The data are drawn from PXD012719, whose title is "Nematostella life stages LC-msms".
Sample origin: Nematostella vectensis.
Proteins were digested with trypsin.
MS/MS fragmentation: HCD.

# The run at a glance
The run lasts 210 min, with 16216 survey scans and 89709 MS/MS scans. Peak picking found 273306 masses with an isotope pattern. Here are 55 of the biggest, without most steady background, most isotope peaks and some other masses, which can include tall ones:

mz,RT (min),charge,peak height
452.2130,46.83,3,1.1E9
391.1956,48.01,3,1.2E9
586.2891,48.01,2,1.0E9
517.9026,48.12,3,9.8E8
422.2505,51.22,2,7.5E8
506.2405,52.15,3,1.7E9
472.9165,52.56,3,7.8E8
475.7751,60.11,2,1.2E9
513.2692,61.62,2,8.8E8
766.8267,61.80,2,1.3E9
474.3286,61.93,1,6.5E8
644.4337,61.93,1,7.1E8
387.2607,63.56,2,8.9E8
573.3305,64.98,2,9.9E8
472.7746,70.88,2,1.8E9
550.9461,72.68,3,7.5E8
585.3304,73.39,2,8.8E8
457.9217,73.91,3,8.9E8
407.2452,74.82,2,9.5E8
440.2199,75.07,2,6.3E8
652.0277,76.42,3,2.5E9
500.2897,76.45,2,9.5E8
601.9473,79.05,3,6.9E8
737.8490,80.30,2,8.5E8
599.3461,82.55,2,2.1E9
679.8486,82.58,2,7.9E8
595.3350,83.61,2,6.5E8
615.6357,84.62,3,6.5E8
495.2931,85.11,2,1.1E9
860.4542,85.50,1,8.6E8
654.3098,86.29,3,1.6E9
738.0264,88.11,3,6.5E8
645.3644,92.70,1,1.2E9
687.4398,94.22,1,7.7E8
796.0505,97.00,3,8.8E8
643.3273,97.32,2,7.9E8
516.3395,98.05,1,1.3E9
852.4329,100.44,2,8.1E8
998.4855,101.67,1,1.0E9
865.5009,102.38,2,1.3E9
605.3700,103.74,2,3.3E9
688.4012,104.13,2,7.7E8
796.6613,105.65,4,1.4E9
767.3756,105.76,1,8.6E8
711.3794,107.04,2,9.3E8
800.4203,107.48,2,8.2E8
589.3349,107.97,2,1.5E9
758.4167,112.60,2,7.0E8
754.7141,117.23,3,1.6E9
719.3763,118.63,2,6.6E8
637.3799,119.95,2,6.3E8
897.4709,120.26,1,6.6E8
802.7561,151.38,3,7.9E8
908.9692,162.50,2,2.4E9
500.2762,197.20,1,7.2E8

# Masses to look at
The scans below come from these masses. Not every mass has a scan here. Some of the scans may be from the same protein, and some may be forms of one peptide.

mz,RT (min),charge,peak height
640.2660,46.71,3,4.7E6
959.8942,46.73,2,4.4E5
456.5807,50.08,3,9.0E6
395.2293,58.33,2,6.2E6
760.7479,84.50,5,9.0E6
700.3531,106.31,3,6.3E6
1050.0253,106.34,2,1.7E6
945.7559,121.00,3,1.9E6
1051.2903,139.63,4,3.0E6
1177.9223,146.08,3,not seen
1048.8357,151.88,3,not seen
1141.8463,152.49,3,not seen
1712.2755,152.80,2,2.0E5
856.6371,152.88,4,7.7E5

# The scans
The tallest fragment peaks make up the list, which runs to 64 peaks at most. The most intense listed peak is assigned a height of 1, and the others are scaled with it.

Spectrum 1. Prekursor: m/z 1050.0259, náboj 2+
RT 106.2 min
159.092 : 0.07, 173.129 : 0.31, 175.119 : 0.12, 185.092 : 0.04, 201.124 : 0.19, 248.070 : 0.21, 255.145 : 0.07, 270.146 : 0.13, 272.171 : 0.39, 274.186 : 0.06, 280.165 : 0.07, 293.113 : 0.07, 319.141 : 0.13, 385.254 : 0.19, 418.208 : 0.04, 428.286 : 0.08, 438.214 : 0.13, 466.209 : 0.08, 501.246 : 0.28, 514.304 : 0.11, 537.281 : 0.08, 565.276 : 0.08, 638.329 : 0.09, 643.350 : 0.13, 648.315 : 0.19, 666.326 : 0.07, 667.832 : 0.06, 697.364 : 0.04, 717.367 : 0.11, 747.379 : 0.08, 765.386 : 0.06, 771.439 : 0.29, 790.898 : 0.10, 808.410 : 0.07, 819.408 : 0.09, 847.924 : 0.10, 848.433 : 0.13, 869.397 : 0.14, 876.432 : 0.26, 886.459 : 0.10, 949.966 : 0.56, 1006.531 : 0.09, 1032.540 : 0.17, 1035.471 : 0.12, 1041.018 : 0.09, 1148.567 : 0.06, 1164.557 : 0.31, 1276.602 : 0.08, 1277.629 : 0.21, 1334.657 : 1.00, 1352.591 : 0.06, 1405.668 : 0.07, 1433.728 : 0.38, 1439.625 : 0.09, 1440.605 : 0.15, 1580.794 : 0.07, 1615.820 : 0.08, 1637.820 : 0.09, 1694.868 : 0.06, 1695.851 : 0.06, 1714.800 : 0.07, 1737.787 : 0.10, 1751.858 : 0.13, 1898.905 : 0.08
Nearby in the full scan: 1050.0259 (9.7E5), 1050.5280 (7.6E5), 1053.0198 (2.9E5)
Putative peptide: SIFGGGFVGLDYDKEEIPR
ID confidence: 99%
Alternatives: none
Protein: Mannosylglycerate hydrolase MGH1-like glycoside hydrolase domain-containing protein (NEMVEDRAFT_v1g208515, A7S8Q7)
Fragment matches:
159.092 : 0.07 [n/a], 173.129 : 0.31 [a2], 175.119 : 0.12 [y1], 185.092 : 0.04 [n/a], 201.124 : 0.19 [b2], 248.070 : 0.21 [n/a], 255.145 : 0.07 [y2-NH3], 270.146 : 0.13 [n/a], 272.171 : 0.39 [y2], 274.186 : 0.06 [n/a], 280.165 : 0.07 [n/a], 293.113 : 0.07 [n/a], 319.141 : 0.13 [int. FGGG], 385.254 : 0.19 [y3], 418.208 : 0.04 [n/a], 428.286 : 0.08 [n/a], 438.214 : 0.13 [n/a], 466.209 : 0.08 [n/a], 501.246 : 0.28 [b6-H2O], 514.304 : 0.11 [y4], 537.281 : 0.08 [n/a], 565.276 : 0.08 [n/a], 638.329 : 0.09 [a7], 643.350 : 0.13 [y5], 648.315 : 0.19 [b7-H2O], 666.326 : 0.07 [b7], 667.832 : 0.06 [y11²⁺], 697.364 : 0.04 [n/a], 717.367 : 0.11 [y12²⁺], 747.379 : 0.08 [b8-H2O], 765.386 : 0.06 [b8], 771.439 : 0.29 [y6], 790.898 : 0.10 [y13²⁺], 808.410 : 0.07 [n/a], 819.408 : 0.09 [y14²⁺], 847.924 : 0.10 [y15²⁺], 848.433 : 0.13 [y15²⁺ isotope], 869.397 : 0.14 [n/a], 876.432 : 0.26 [y16²⁺], 886.459 : 0.10 [y7], 949.966 : 0.56 [y17²⁺], 1006.531 : 0.09 [n/a], 1032.540 : 0.17 [n/a], 1035.471 : 0.12 [n/a], 1041.018 : 0.09 [p-H2O²⁺], 1148.567 : 0.06 [n/a], 1164.557 : 0.31 [y9], 1276.602 : 0.08 [n/a], 1277.629 : 0.21 [y10], 1334.657 : 1.00 [y11], 1352.591 : 0.06 [n/a], 1405.668 : 0.07 [n/a], 1433.728 : 0.38 [y12], 1439.625 : 0.09 [n/a], 1440.605 : 0.15 [n/a], 1580.794 : 0.07 [y13], 1615.820 : 0.08 [n/a], 1637.820 : 0.09 [y14], 1694.868 : 0.06 [y15], 1695.851 : 0.06 [n/a], 1714.800 : 0.07 [b16], 1737.787 : 0.10 [n/a], 1751.858 : 0.13 [y16], 1898.905 : 0.08 [y17]

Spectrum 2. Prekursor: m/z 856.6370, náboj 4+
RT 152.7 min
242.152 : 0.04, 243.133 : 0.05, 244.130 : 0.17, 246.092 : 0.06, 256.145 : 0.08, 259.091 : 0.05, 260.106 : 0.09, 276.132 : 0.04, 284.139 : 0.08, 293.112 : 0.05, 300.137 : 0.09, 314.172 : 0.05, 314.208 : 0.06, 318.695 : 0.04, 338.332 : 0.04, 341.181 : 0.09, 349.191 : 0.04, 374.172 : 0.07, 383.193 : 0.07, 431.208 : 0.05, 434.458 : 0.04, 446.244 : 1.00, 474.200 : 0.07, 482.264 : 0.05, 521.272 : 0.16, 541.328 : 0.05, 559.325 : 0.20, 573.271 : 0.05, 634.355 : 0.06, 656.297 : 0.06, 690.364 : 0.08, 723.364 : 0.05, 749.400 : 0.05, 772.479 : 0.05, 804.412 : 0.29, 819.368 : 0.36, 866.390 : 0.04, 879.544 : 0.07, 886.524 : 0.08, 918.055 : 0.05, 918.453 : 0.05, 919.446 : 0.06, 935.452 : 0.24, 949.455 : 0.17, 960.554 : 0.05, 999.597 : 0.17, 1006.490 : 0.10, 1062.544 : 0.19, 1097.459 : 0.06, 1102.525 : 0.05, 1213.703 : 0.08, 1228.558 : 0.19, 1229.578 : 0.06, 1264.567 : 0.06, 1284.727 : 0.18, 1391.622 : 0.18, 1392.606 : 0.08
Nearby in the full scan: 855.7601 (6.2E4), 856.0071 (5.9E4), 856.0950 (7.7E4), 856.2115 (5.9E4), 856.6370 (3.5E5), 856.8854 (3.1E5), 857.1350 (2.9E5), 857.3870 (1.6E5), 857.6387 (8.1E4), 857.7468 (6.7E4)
Putative peptide: DVVC[Carbamidomethyl]VPDKWEYPWFSSYEEAMNMLPMAK isolated at M+1
ID confidence: 90%
Alternatives: none
Protein: Mannosylglycerate hydrolase MGH1-like glycoside hydrolase domain-containing protein (NEMVEDRAFT_v1g208515, A7S8Q7)
Fragment matches:
242.152 : 0.04 [n/a], 243.133 : 0.05 [n/a], 244.130 : 0.17 [int. DK], 246.092 : 0.06 [int. MN], 256.145 : 0.08 [int. PW-CO], 259.091 : 0.05 [int. EE], 260.106 : 0.09 [int. VC[Carbamidomethyl]], 276.132 : 0.04 [n/a], 284.139 : 0.08 [int. PW], 293.112 : 0.05 [int. EY], 300.137 : 0.09 [int. PMA], 314.172 : 0.05 [b3], 314.208 : 0.06 [n/a], 318.695 : 0.04 [n/a], 338.332 : 0.04 [n/a], 341.181 : 0.09 [int. PDK], 349.191 : 0.04 [y3], 374.172 : 0.07 [n/a], 383.193 : 0.07 [n/a], 431.208 : 0.05 [int. PWF], 434.458 : 0.04 [n/a], 446.244 : 1.00 [y4], 474.200 : 0.07 [b4], 482.264 : 0.05 [n/a], 521.272 : 0.16 [n/a], 541.328 : 0.05 [n/a], 559.325 : 0.20 [y5], 573.271 : 0.05 [b5], 634.355 : 0.06 [n/a], 656.297 : 0.06 [n/a], 690.364 : 0.08 [y6], 723.364 : 0.05 [n/a], 749.400 : 0.05 [n/a], 772.479 : 0.05 [n/a], 804.412 : 0.29 [y7], 819.368 : 0.36 [int. PDKWEY], 866.390 : 0.04 [n/a], 879.544 : 0.07 [n/a], 886.524 : 0.08 [n/a], 918.055 : 0.05 [n/a], 918.453 : 0.05 [n/a], 919.446 : 0.06 [n/a], 935.452 : 0.24 [y8], 949.455 : 0.17 [n/a], 960.554 : 0.05 [n/a], 999.597 : 0.17 [n/a], 1006.490 : 0.10 [y9], 1062.544 : 0.19 [n/a], 1097.459 : 0.06 [n/a], 1102.525 : 0.05 [n/a], 1213.703 : 0.08 [n/a], 1228.558 : 0.19 [b10], 1229.578 : 0.06 [n/a], 1264.567 : 0.06 [y11], 1284.727 : 0.18 [n/a], 1391.622 : 0.18 [b11], 1392.606 : 0.08 [n/a]

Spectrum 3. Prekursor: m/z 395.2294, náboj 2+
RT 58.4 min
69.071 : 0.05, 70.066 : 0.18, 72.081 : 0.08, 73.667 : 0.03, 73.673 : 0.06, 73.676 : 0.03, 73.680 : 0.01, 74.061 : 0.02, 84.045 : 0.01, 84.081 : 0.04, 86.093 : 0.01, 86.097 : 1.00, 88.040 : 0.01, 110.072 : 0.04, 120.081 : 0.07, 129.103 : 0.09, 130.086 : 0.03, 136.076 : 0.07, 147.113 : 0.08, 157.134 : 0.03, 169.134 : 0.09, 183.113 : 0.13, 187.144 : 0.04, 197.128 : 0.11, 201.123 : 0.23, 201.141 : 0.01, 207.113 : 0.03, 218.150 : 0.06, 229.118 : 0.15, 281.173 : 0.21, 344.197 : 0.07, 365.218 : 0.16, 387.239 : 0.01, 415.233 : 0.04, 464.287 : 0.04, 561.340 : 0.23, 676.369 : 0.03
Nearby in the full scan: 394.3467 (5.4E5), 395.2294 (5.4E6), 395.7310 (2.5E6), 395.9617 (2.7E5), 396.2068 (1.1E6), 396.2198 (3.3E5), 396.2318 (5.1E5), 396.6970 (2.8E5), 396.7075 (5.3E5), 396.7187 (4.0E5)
Putative peptide: IDPVFAK
ID confidence: 99%
Alternatives: none
Protein: Mannosylglycerate hydrolase MGH1-like glycoside hydrolase domain-containing protein (NEMVEDRAFT_v1g208515, A7S8Q7)
Fragment matches:
69.071 : 0.05 [n/a], 70.066 : 0.18 [P immonium], 72.081 : 0.08 [V immonium], 73.667 : 0.03 [n/a], 73.673 : 0.06 [n/a], 73.676 : 0.03 [n/a], 73.680 : 0.01 [n/a], 74.061 : 0.02 [n/a], 84.045 : 0.01 [n/a], 84.081 : 0.04 [K-NH3 immonium], 86.093 : 0.01 [n/a], 86.097 : 1.00 [L/I immonium], 88.040 : 0.01 [D immonium], 110.072 : 0.04 [n/a], 120.081 : 0.07 [F immonium], 129.103 : 0.09 [y1-H2O], 130.086 : 0.03 [y1-NH3], 136.076 : 0.07 [n/a], 147.113 : 0.08 [y1], 157.134 : 0.03 [n/a], 169.134 : 0.09 [int. PV-CO], 183.113 : 0.13 [n/a], 187.144 : 0.04 [n/a], 197.128 : 0.11 [int. PV], 201.123 : 0.23 [a2], 201.141 : 0.01 [n/a], 207.113 : 0.03 [n/a], 218.150 : 0.06 [y2], 229.118 : 0.15 [b2], 281.173 : 0.21 [y5²⁺], 344.197 : 0.07 [int. PVF], 365.218 : 0.16 [y3], 387.239 : 0.01 [n/a], 415.233 : 0.04 [int. PVFA], 464.287 : 0.04 [y4], 561.340 : 0.23 [y5], 676.369 : 0.03 [y6]

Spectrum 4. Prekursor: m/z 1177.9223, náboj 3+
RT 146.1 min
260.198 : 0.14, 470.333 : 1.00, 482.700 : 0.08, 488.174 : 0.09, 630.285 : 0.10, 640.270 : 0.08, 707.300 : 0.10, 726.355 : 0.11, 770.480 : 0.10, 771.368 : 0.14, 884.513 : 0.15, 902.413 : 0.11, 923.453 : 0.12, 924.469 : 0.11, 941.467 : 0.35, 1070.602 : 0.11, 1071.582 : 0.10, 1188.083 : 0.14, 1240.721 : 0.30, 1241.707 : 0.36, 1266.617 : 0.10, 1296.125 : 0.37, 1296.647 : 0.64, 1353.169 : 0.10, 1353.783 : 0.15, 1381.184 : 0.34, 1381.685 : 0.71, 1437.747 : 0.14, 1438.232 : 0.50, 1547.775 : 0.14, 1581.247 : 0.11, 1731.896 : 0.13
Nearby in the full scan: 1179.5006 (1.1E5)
Putative peptide: WGEDGLLGITDNQC[Carbamidomethyl]QLC[Carbamidomethyl]FALGLWNGKDPIIK
ID confidence: 90%
Alternatives: none
Protein: Mannosylglycerate hydrolase MGH1-like glycoside hydrolase domain-containing protein (NEMVEDRAFT_v1g208515, A7S8Q7)
Fragment matches:
260.198 : 0.14 [y2], 470.333 : 1.00 [y4], 482.700 : 0.08 [n/a], 488.174 : 0.09 [b4], 630.285 : 0.10 [n/a], 640.270 : 0.08 [b6-H2O], 707.300 : 0.10 [n/a], 726.355 : 0.11 [n/a], 770.480 : 0.10 [y7], 771.368 : 0.14 [b7], 884.513 : 0.15 [y8], 902.413 : 0.11 [n/a], 923.453 : 0.12 [b9-H2O], 924.469 : 0.11 [n/a], 941.467 : 0.35 [b9], 1070.602 : 0.11 [y9], 1071.582 : 0.10 [n/a], 1188.083 : 0.14 [y20²⁺], 1240.721 : 0.30 [y11], 1241.707 : 0.36 [n/a], 1266.617 : 0.10 [n/a], 1296.125 : 0.37 [y22²⁺], 1296.647 : 0.64 [n/a], 1353.169 : 0.10 [n/a], 1353.783 : 0.15 [y12], 1381.184 : 0.34 [y24²⁺], 1381.685 : 0.71 [y24²⁺ isotope], 1437.747 : 0.14 [y25²⁺], 1438.232 : 0.50 [n/a], 1547.775 : 0.14 [n/a], 1581.247 : 0.11 [n/a], 1731.896 : 0.13 [y15]

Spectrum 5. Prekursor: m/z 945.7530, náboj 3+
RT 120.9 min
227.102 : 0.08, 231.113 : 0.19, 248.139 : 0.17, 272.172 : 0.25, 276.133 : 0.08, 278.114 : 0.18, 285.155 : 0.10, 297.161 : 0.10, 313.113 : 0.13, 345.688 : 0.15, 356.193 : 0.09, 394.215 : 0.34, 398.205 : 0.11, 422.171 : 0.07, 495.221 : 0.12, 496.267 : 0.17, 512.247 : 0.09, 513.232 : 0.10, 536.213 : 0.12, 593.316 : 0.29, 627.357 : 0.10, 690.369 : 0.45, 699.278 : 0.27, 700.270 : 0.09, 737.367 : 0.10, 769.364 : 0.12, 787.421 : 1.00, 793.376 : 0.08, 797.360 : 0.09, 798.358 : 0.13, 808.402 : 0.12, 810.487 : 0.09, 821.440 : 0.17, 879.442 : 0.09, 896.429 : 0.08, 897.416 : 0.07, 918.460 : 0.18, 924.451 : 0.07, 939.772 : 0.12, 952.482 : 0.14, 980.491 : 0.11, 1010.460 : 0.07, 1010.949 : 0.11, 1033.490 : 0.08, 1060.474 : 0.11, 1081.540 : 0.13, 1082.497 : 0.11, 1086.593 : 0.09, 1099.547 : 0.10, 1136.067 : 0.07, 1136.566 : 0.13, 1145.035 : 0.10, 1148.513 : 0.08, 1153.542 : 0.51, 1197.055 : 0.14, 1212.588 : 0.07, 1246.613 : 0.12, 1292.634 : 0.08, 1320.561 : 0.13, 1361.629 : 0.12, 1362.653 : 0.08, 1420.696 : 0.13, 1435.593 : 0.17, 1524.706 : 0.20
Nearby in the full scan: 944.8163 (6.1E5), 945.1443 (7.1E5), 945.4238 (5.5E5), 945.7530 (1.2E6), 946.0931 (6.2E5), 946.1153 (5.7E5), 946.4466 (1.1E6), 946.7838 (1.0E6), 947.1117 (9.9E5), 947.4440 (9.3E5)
Putative peptide: QFYNYVVADWLDGDDDMPPPPHSR isolated at M+1
ID confidence: 90%
Alternatives: none
Protein: Mannosylglycerate hydrolase MGH1-like glycoside hydrolase domain-containing protein (NEMVEDRAFT_v1g208515, A7S8Q7)
Fragment matches:
227.102 : 0.08 [n/a], 231.113 : 0.19 [n/a], 248.139 : 0.17 [a2], 272.172 : 0.25 [n/a], 276.133 : 0.08 [b2], 278.114 : 0.18 [int. YN], 285.155 : 0.10 [n/a], 297.161 : 0.10 [y5²⁺], 313.113 : 0.13 [n/a], 345.688 : 0.15 [y6²⁺], 356.193 : 0.09 [n/a], 394.215 : 0.34 [y7²⁺], 398.205 : 0.11 [n/a], 422.171 : 0.07 [b3-NH3], 495.221 : 0.12 [n/a], 496.267 : 0.17 [y4], 512.247 : 0.09 [n/a], 513.232 : 0.10 [n/a], 536.213 : 0.12 [b4-NH3], 593.316 : 0.29 [y5], 627.357 : 0.10 [n/a], 690.369 : 0.45 [y6], 699.278 : 0.27 [b5-NH3], 700.270 : 0.09 [n/a], 737.367 : 0.10 [n/a], 769.364 : 0.12 [n/a], 787.421 : 1.00 [y7], 793.376 : 0.08 [n/a], 797.360 : 0.09 [b6-H2O], 798.358 : 0.13 [b6-H2O isotope], 808.402 : 0.12 [n/a], 810.487 : 0.09 [n/a], 821.440 : 0.17 [n/a], 879.442 : 0.09 [n/a], 896.429 : 0.08 [b7-H2O], 897.416 : 0.07 [b7-NH3], 918.460 : 0.18 [y8], 924.451 : 0.07 [n/a], 939.772 : 0.12 [n/a], 952.482 : 0.14 [n/a], 980.491 : 0.11 [n/a], 1010.460 : 0.07 [n/a], 1010.949 : 0.11 [n/a], 1033.490 : 0.08 [y9], 1060.474 : 0.11 [n/a], 1081.540 : 0.13 [n/a], 1082.497 : 0.11 [b9-H2O], 1086.593 : 0.09 [n/a], 1099.547 : 0.10 [n/a], 1136.067 : 0.07 [n/a], 1136.566 : 0.13 [n/a], 1145.035 : 0.10 [n/a], 1148.513 : 0.08 [y10], 1153.542 : 0.51 [n/a], 1197.055 : 0.14 [n/a], 1212.588 : 0.07 [n/a], 1246.613 : 0.12 [n/a], 1292.634 : 0.08 [n/a], 1320.561 : 0.13 [y12], 1361.629 : 0.12 [n/a], 1362.653 : 0.08 [n/a], 1420.696 : 0.13 [n/a], 1435.593 : 0.17 [y13], 1524.706 : 0.20 [n/a]

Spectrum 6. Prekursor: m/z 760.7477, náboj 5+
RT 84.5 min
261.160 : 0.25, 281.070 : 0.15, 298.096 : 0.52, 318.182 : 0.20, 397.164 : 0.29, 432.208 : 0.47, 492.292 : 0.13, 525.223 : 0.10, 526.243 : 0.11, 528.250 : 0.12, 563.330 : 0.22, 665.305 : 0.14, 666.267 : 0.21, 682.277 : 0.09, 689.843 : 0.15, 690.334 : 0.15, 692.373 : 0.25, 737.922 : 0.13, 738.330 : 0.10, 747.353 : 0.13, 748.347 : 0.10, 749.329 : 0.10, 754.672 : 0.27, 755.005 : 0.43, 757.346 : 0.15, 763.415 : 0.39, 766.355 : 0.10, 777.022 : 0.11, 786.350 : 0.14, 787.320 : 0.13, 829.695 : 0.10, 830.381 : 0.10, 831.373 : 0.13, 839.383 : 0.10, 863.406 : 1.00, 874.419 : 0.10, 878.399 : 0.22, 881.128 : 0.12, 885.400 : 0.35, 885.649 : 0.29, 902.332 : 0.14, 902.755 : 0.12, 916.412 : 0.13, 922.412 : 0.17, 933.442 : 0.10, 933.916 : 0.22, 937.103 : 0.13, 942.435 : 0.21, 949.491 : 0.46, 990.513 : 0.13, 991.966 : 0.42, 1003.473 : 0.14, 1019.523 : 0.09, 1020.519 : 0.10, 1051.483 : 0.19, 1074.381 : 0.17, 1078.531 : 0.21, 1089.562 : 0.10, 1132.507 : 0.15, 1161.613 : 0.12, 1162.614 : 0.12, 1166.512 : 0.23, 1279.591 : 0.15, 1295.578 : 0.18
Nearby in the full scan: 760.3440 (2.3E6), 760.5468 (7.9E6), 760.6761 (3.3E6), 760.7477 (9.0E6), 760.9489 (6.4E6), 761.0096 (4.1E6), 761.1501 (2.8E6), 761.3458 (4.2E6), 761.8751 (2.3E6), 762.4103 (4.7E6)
Putative peptide: LFGLTDKEGNHGEDVKEC[Carbamidomethyl]YYYLDSTPTHSYMK isolated at M+2
ID confidence: 85%
Alternatives: something unlisted - 15%
Protein: Mannosylglycerate hydrolase MGH1-like glycoside hydrolase domain-containing protein (NEMVEDRAFT_v1g208515, A7S8Q7)
Fragment matches:
261.160 : 0.25 [b2], 281.070 : 0.15 [n/a], 298.096 : 0.52 [n/a], 318.182 : 0.20 [b3], 397.164 : 0.29 [n/a], 432.208 : 0.47 [y7²⁺], 492.292 : 0.13 [n/a], 525.223 : 0.10 [n/a], 526.243 : 0.11 [y9²⁺], 528.250 : 0.12 [y4], 563.330 : 0.22 [n/a], 665.305 : 0.14 [y5], 666.267 : 0.21 [n/a], 682.277 : 0.09 [n/a], 689.843 : 0.15 [n/a], 690.334 : 0.15 [n/a], 692.373 : 0.25 [n/a], 737.922 : 0.13 [n/a], 738.330 : 0.10 [n/a], 747.353 : 0.13 [n/a], 748.347 : 0.10 [y6-H2O], 749.329 : 0.10 [y6-NH3], 754.672 : 0.27 [n/a], 755.005 : 0.43 [n/a], 757.346 : 0.15 [b14²⁺], 763.415 : 0.39 [n/a], 766.355 : 0.10 [y6], 777.022 : 0.11 [n/a], 786.350 : 0.14 [n/a], 787.320 : 0.13 [n/a], 829.695 : 0.10 [n/a], 830.381 : 0.10 [n/a], 831.373 : 0.13 [n/a], 839.383 : 0.10 [n/a], 863.406 : 1.00 [y7], 874.419 : 0.10 [n/a], 878.399 : 0.22 [n/a], 881.128 : 0.12 [n/a], 885.400 : 0.35 [n/a], 885.649 : 0.29 [n/a], 902.332 : 0.14 [n/a], 902.755 : 0.12 [n/a], 916.412 : 0.13 [b23³⁺], 922.412 : 0.17 [n/a], 933.442 : 0.10 [n/a], 933.916 : 0.22 [n/a], 937.103 : 0.13 [n/a], 942.435 : 0.21 [n/a], 949.491 : 0.46 [n/a], 990.513 : 0.13 [n/a], 991.966 : 0.42 [n/a], 1003.473 : 0.14 [n/a], 1019.523 : 0.09 [n/a], 1020.519 : 0.10 [n/a], 1051.483 : 0.19 [y9], 1074.381 : 0.17 [n/a], 1078.531 : 0.21 [n/a], 1089.562 : 0.10 [n/a], 1132.507 : 0.15 [n/a], 1161.613 : 0.12 [n/a], 1162.614 : 0.12 [n/a], 1166.512 : 0.23 [y10], 1279.591 : 0.15 [y11], 1295.578 : 0.18 [n/a]

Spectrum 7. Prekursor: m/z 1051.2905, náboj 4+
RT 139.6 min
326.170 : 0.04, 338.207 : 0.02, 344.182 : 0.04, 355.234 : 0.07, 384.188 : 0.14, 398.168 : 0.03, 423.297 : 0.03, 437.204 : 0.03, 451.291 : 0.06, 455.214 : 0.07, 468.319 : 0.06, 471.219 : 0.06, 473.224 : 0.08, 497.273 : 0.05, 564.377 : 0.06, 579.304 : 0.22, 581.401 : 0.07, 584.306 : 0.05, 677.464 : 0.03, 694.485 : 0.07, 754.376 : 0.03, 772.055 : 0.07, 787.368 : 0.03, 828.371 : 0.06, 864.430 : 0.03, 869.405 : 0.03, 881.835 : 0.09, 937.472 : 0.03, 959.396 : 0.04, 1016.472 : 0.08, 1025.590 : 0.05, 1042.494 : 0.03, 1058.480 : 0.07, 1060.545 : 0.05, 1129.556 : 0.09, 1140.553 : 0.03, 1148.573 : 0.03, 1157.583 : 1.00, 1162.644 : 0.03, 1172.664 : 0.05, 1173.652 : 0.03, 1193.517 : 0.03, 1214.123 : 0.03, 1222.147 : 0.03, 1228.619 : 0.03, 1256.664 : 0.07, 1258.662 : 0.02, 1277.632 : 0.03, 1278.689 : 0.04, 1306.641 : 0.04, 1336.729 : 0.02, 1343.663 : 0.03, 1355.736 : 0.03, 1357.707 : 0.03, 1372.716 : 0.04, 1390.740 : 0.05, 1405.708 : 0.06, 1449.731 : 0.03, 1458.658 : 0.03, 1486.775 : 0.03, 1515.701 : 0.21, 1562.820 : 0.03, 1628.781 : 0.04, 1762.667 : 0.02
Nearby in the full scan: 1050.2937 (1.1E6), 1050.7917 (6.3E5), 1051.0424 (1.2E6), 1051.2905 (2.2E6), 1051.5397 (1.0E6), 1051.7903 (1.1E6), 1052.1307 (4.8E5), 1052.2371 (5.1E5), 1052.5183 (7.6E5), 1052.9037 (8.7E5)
Putative peptide: QLLLLLSEDFMSPTGQIPGNETSLEMVVPPVHALAC[Carbamidomethyl]HR isolated at M+2
ID confidence: 90%
Alternatives: none
Protein: Mannosylglycerate hydrolase MGH1-like glycoside hydrolase domain-containing protein (NEMVEDRAFT_v1g208515, A7S8Q7)
Fragment matches:
326.170 : 0.04 [n/a], 338.207 : 0.02 [b3-NH3], 344.182 : 0.04 [n/a], 355.234 : 0.07 [b3], 384.188 : 0.14 [int. PTGQ], 398.168 : 0.03 [int. PGNE], 423.297 : 0.03 [n/a], 437.204 : 0.03 [n/a], 451.291 : 0.06 [b4-NH3], 455.214 : 0.07 [n/a], 468.319 : 0.06 [b4], 471.219 : 0.06 [n/a], 473.224 : 0.08 [n/a], 497.273 : 0.05 [int. PTGQI], 564.377 : 0.06 [b5-NH3], 579.304 : 0.22 [y10²⁺], 581.401 : 0.07 [b5], 584.306 : 0.05 [n/a], 677.464 : 0.03 [b6-NH3], 694.485 : 0.07 [b6], 754.376 : 0.03 [n/a], 772.055 : 0.07 [y21³⁺], 787.368 : 0.03 [n/a], 828.371 : 0.06 [n/a], 864.430 : 0.03 [y7], 869.405 : 0.03 [n/a], 881.835 : 0.09 [n/a], 937.472 : 0.03 [y26³⁺], 959.396 : 0.04 [n/a], 1016.472 : 0.08 [n/a], 1025.590 : 0.05 [b9], 1042.494 : 0.03 [n/a], 1058.480 : 0.07 [n/a], 1060.545 : 0.05 [y9], 1129.556 : 0.09 [n/a], 1140.553 : 0.03 [y31³⁺], 1148.573 : 0.03 [y21-H2O²⁺], 1157.583 : 1.00 [y10], 1162.644 : 0.03 [n/a], 1172.664 : 0.05 [b10], 1173.652 : 0.03 [n/a], 1193.517 : 0.03 [n/a], 1214.123 : 0.03 [y22²⁺], 1222.147 : 0.03 [n/a], 1228.619 : 0.03 [n/a], 1256.664 : 0.07 [y11], 1258.662 : 0.02 [n/a], 1277.632 : 0.03 [n/a], 1278.689 : 0.04 [n/a], 1306.641 : 0.04 [y24²⁺], 1336.729 : 0.02 [n/a], 1343.663 : 0.03 [n/a], 1355.736 : 0.03 [y12], 1357.707 : 0.03 [n/a], 1372.716 : 0.04 [b12-H2O], 1390.740 : 0.05 [b12], 1405.708 : 0.06 [y26²⁺], 1449.731 : 0.03 [n/a], 1458.658 : 0.03 [n/a], 1486.775 : 0.03 [y13], 1515.701 : 0.21 [n/a], 1562.820 : 0.03 [n/a], 1628.781 : 0.04 [n/a], 1762.667 : 0.02 [n/a]

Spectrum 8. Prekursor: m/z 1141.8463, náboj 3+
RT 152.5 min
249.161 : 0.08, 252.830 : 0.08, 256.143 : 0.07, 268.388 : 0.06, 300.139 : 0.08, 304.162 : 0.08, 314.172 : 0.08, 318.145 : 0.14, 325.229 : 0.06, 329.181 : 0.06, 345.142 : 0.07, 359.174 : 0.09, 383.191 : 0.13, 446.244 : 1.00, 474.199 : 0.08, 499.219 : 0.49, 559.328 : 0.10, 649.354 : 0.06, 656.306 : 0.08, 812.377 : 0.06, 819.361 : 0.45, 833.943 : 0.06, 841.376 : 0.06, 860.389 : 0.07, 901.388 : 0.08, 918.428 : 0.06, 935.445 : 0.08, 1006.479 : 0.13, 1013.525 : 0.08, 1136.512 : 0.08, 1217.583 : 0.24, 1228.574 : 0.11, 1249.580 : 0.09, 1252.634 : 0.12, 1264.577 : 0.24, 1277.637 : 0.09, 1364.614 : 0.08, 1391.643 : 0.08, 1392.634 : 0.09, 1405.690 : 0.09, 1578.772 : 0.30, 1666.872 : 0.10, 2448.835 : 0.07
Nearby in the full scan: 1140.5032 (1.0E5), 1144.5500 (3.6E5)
Putative peptide: DVVC[Carbamidomethyl]VPDKWEYPWFSSYEEAMNMLPMAK isolated at M+1
ID confidence: 90%
Alternatives: none
Protein: Mannosylglycerate hydrolase MGH1-like glycoside hydrolase domain-containing protein (NEMVEDRAFT_v1g208515, A7S8Q7)
Fragment matches:
249.161 : 0.08 [n/a], 252.830 : 0.08 [n/a], 256.143 : 0.07 [n/a], 268.388 : 0.06 [n/a], 300.139 : 0.08 [int. PMA], 304.162 : 0.08 [n/a], 314.172 : 0.08 [b3], 318.145 : 0.14 [n/a], 325.229 : 0.06 [n/a], 329.181 : 0.06 [n/a], 345.142 : 0.07 [n/a], 359.174 : 0.09 [int. VVC[Carbamidomethyl]], 383.191 : 0.13 [n/a], 446.244 : 1.00 [y4], 474.199 : 0.08 [b4], 499.219 : 0.49 [n/a], 559.328 : 0.10 [y5], 649.354 : 0.06 [n/a], 656.306 : 0.08 [int. PDKWE], 812.377 : 0.06 [n/a], 819.361 : 0.45 [n/a], 833.943 : 0.06 [n/a], 841.376 : 0.06 [n/a], 860.389 : 0.07 [n/a], 901.388 : 0.08 [n/a], 918.428 : 0.06 [y8-NH3], 935.445 : 0.08 [y8], 1006.479 : 0.13 [y9], 1013.525 : 0.08 [n/a], 1136.512 : 0.08 [n/a], 1217.583 : 0.24 [n/a], 1228.574 : 0.11 [b10], 1249.580 : 0.09 [n/a], 1252.634 : 0.12 [n/a], 1264.577 : 0.24 [y11], 1277.637 : 0.09 [n/a], 1364.614 : 0.08 [n/a], 1391.643 : 0.08 [b11], 1392.634 : 0.09 [n/a], 1405.690 : 0.09 [n/a], 1578.772 : 0.30 [n/a], 1666.872 : 0.10 [n/a], 2448.835 : 0.07 [n/a]

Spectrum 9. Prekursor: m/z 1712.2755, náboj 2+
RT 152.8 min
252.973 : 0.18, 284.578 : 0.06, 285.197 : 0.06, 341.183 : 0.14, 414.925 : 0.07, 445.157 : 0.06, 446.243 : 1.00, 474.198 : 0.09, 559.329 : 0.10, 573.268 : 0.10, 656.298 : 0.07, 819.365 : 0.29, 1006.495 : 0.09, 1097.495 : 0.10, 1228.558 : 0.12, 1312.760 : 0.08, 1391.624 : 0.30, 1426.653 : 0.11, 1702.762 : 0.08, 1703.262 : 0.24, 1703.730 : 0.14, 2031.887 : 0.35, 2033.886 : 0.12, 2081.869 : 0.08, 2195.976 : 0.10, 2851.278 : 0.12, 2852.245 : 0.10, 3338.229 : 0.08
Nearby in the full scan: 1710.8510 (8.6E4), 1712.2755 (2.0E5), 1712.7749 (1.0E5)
Putative peptide: DVVC[Carbamidomethyl]VPDKWEYPWFSSYEEAMNMLPMAK isolated at M+1
ID confidence: 90%
Alternatives: none
Protein: Mannosylglycerate hydrolase MGH1-like glycoside hydrolase domain-containing protein (NEMVEDRAFT_v1g208515, A7S8Q7)
Fragment matches:
252.973 : 0.18 [n/a], 284.578 : 0.06 [n/a], 285.197 : 0.06 [n/a], 341.183 : 0.14 [int. PDK], 414.925 : 0.07 [n/a], 445.157 : 0.06 [n/a], 446.243 : 1.00 [y4], 474.198 : 0.09 [b4], 559.329 : 0.10 [y5], 573.268 : 0.10 [b5], 656.298 : 0.07 [int. PDKWE], 819.365 : 0.29 [int. PDKWEY], 1006.495 : 0.09 [y9], 1097.495 : 0.10 [n/a], 1228.558 : 0.12 [b10], 1312.760 : 0.08 [n/a], 1391.624 : 0.30 [b11], 1426.653 : 0.11 [n/a], 1702.762 : 0.08 [p-H2O²⁺], 1703.262 : 0.24 [p-NH3²⁺], 1703.730 : 0.14 [n/a], 2031.887 : 0.35 [y17], 2033.886 : 0.12 [n/a], 2081.869 : 0.08 [n/a], 2195.976 : 0.10 [n/a], 2851.278 : 0.12 [n/a], 2852.245 : 0.10 [n/a], 3338.229 : 0.08 [n/a]

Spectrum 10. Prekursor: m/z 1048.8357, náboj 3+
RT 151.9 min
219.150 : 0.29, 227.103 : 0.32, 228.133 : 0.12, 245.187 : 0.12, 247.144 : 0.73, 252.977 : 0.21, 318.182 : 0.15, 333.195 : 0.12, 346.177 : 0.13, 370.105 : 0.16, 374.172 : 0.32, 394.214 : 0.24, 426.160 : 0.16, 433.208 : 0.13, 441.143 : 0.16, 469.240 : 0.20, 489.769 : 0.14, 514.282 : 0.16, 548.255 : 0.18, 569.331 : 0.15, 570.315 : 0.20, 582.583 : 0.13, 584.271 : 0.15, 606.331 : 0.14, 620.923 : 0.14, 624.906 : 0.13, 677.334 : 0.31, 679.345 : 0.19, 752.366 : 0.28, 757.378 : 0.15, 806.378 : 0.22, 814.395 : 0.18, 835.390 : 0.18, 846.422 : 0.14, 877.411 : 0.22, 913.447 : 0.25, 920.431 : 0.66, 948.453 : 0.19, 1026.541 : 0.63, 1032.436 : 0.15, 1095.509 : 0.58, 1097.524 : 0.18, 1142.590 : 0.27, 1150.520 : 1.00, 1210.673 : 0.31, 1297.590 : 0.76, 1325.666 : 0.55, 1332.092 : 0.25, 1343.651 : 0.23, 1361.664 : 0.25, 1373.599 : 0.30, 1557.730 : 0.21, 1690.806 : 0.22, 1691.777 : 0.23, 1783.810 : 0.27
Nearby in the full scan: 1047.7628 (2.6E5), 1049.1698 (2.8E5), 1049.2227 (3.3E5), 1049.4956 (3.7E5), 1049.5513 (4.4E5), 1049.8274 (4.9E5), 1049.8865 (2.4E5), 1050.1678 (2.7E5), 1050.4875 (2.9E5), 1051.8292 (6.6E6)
Putative peptide: FVFVADVDPSGNLPEFLFTENETNTWR
ID confidence: 90%
Alternatives: none
Protein: Mannosylglycerate hydrolase MGH1-like glycoside hydrolase domain-containing protein (NEMVEDRAFT_v1g208515, A7S8Q7)
Fragment matches:
219.150 : 0.29 [a2], 227.103 : 0.32 [n/a], 228.133 : 0.12 [n/a], 245.187 : 0.12 [n/a], 247.144 : 0.73 [b2], 252.977 : 0.21 [n/a], 318.182 : 0.15 [int. FVA], 333.195 : 0.12 [n/a], 346.177 : 0.13 [n/a], 370.105 : 0.16 [n/a], 374.172 : 0.32 [int. PEF], 394.214 : 0.24 [b3], 426.160 : 0.16 [n/a], 433.208 : 0.13 [int. FVAD], 441.143 : 0.16 [n/a], 469.240 : 0.20 [int. PSGNL], 489.769 : 0.14 [n/a], 514.282 : 0.16 [n/a], 548.255 : 0.18 [n/a], 569.331 : 0.15 [n/a], 570.315 : 0.20 [n/a], 582.583 : 0.13 [n/a], 584.271 : 0.15 [n/a], 606.331 : 0.14 [n/a], 620.923 : 0.14 [n/a], 624.906 : 0.13 [n/a], 677.334 : 0.31 [y5], 679.345 : 0.19 [b6], 752.366 : 0.28 [n/a], 757.378 : 0.15 [n/a], 806.378 : 0.22 [y6], 814.395 : 0.18 [n/a], 835.390 : 0.18 [y13-NH3²⁺], 846.422 : 0.14 [n/a], 877.411 : 0.22 [n/a], 913.447 : 0.25 [n/a], 920.431 : 0.66 [y7], 948.453 : 0.19 [n/a], 1026.541 : 0.63 [n/a], 1032.436 : 0.15 [y8-NH3], 1095.509 : 0.58 [n/a], 1097.524 : 0.18 [n/a], 1142.590 : 0.27 [n/a], 1150.520 : 1.00 [y9], 1210.673 : 0.31 [n/a], 1297.590 : 0.76 [y10], 1325.666 : 0.55 [n/a], 1332.092 : 0.25 [n/a], 1343.651 : 0.23 [b13-H2O], 1361.664 : 0.25 [b13], 1373.599 : 0.30 [n/a], 1557.730 : 0.21 [y12], 1690.806 : 0.22 [n/a], 1691.777 : 0.23 [n/a], 1783.810 : 0.27 [y14]

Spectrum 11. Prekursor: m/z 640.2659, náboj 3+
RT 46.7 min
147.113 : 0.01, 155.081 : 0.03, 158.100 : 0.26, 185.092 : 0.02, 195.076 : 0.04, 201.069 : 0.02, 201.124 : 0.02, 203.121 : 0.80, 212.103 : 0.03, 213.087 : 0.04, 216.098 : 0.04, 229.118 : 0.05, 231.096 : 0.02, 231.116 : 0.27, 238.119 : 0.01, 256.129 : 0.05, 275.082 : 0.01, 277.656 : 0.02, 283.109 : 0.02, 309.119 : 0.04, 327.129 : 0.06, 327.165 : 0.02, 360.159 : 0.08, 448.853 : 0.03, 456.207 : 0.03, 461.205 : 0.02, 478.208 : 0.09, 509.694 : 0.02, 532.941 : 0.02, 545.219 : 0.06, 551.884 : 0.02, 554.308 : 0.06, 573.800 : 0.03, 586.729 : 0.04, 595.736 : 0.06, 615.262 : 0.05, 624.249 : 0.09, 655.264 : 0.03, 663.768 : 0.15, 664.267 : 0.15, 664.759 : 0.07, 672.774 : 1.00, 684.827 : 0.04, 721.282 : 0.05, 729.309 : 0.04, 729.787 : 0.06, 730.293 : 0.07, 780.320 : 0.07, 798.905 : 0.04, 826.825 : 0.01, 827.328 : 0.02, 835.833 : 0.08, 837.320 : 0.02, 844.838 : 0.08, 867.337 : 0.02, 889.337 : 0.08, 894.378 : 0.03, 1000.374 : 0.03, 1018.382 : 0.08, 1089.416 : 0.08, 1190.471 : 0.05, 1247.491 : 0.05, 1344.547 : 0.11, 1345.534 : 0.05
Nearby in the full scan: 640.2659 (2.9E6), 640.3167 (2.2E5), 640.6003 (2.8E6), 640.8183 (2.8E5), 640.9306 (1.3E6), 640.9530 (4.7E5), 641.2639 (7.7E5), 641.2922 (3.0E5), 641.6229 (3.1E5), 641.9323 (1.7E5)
Putative peptide: MVETNPGTAEC[Carbamidomethyl]NHGGC[Carbamidomethyl]GK
ID confidence: 99%
Alternatives: none
Protein: Mannosylglycerate hydrolase MGH1-like glycoside hydrolase domain-containing protein (NEMVEDRAFT_v1g208515, A7S8Q7)
Fragment matches:
147.113 : 0.01 [y1], 155.081 : 0.03 [int. PG], 158.100 : 0.26 [n/a], 185.092 : 0.02 [n/a], 195.076 : 0.04 [n/a], 201.069 : 0.02 [n/a], 201.124 : 0.02 [int. VE-CO], 203.121 : 0.80 [a2], 212.103 : 0.03 [int. NP], 213.087 : 0.04 [n/a], 216.098 : 0.04 [int. TN], 229.118 : 0.05 [int. VE], 231.096 : 0.02 [y5-NH3²⁺], 231.116 : 0.27 [b2], 238.119 : 0.01 [int. PGT-H2O], 256.129 : 0.05 [int. PGT], 275.082 : 0.01 [int. C[Carbamidomethyl]N], 277.656 : 0.02 [n/a], 283.109 : 0.02 [n/a], 309.119 : 0.04 [n/a], 327.129 : 0.06 [n/a], 327.165 : 0.02 [int. PGTA], 360.159 : 0.08 [b3], 448.853 : 0.03 [n/a], 456.207 : 0.03 [int. PGTAE], 461.205 : 0.02 [b4], 478.208 : 0.09 [y5], 509.694 : 0.02 [y9²⁺], 532.941 : 0.02 [n/a], 545.219 : 0.06 [y10²⁺], 551.884 : 0.02 [n/a], 554.308 : 0.06 [n/a], 573.800 : 0.03 [n/a], 586.729 : 0.04 [y11-H2O²⁺], 595.736 : 0.06 [y11²⁺], 615.262 : 0.05 [y6], 624.249 : 0.09 [y12²⁺], 655.264 : 0.03 [n/a], 663.768 : 0.15 [y13-H2O²⁺], 664.267 : 0.15 [y13-NH3²⁺], 664.759 : 0.07 [n/a], 672.774 : 1.00 [y13²⁺], 684.827 : 0.04 [n/a], 721.282 : 0.05 [n/a], 729.309 : 0.04 [n/a], 729.787 : 0.06 [y14²⁺], 730.293 : 0.07 [y14²⁺ isotope], 780.320 : 0.07 [y15²⁺], 798.905 : 0.04 [n/a], 826.825 : 0.01 [n/a], 827.328 : 0.02 [n/a], 835.833 : 0.08 [y16-H2O²⁺], 837.320 : 0.02 [n/a], 844.838 : 0.08 [y16²⁺], 867.337 : 0.02 [n/a], 889.337 : 0.08 [y8], 894.378 : 0.03 [y17²⁺], 1000.374 : 0.03 [y9-H2O], 1018.382 : 0.08 [y9], 1089.416 : 0.08 [y10], 1190.471 : 0.05 [b11], 1247.491 : 0.05 [y12], 1344.547 : 0.11 [y13], 1345.534 : 0.05 [n/a]

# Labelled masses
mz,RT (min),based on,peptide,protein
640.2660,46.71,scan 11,MVETNPGTAEC[Carbamidomethyl]NHGGC[Carbamidomethyl]GK,Mannosylglycerate hydrolase MGH1-like glycoside hydrolase domain-containing protein (A7S8Q7)
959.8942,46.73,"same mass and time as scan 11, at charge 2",MVETNPGTAEC[Carbamidomethyl]NHGGC[Carbamidomethyl]GK,Mannosylglycerate hydrolase MGH1-like glycoside hydrolase domain-containing protein (A7S8Q7)
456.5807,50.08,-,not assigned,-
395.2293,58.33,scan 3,IDPVFAK,Mannosylglycerate hydrolase MGH1-like glycoside hydrolase domain-containing protein (A7S8Q7)
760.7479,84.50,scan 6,LFGLTDKEGNHGEDVKEC[Carbamidomethyl]YYYLDSTPTHSYMK isolated at M+2,Mannosylglycerate hydrolase MGH1-like glycoside hydrolase domain-containing protein (A7S8Q7)
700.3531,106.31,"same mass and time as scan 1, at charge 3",SIFGGGFVGLDYDKEEIPR,Mannosylglycerate hydrolase MGH1-like glycoside hydrolase domain-containing protein (A7S8Q7)
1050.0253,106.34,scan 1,SIFGGGFVGLDYDKEEIPR,Mannosylglycerate hydrolase MGH1-like glycoside hydrolase domain-containing protein (A7S8Q7)
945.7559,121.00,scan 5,QFYNYVVADWLDGDDDMPPPPHSR isolated at M+1,Mannosylglycerate hydrolase MGH1-like glycoside hydrolase domain-containing protein (A7S8Q7)
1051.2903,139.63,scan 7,QLLLLLSEDFMSPTGQIPGNETSLEMVVPPVHALAC[Carbamidomethyl]HR isolated at M+2,Mannosylglycerate hydrolase MGH1-like glycoside hydrolase domain-containing protein (A7S8Q7)
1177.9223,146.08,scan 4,WGEDGLLGITDNQC[Carbamidomethyl]QLC[Carbamidomethyl]FALGLWNGKDPIIK,Mannosylglycerate hydrolase MGH1-like glycoside hydrolase domain-containing protein (A7S8Q7)
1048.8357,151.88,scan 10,FVFVADVDPSGNLPEFLFTENETNTWR,Mannosylglycerate hydrolase MGH1-like glycoside hydrolase domain-containing protein (A7S8Q7)
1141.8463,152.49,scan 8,DVVC[Carbamidomethyl]VPDKWEYPWFSSYEEAMNMLPMAK isolated at M+1,Mannosylglycerate hydrolase MGH1-like glycoside hydrolase domain-containing protein (A7S8Q7)
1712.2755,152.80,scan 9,DVVC[Carbamidomethyl]VPDKWEYPWFSSYEEAMNMLPMAK isolated at M+1,Mannosylglycerate hydrolase MGH1-like glycoside hydrolase domain-containing protein (A7S8Q7)
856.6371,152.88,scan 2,DVVC[Carbamidomethyl]VPDKWEYPWFSSYEEAMNMLPMAK isolated at M+1,Mannosylglycerate hydrolase MGH1-like glycoside hydrolase domain-containing protein (A7S8Q7)

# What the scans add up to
- Scans 1, 2, 3, 4, 5, 6, 7, 8, 9, 10 and 11: 9 peptides of Mannosylglycerate hydrolase MGH1-like glycoside hydrolase domain-containing protein (NEMVEDRAFT_v1g208515, A7S8Q7). These scans cover residues 77-107, 110-141, 241-285, 401-424, 441-475, 477-514 and 554-572 of its 918 residues.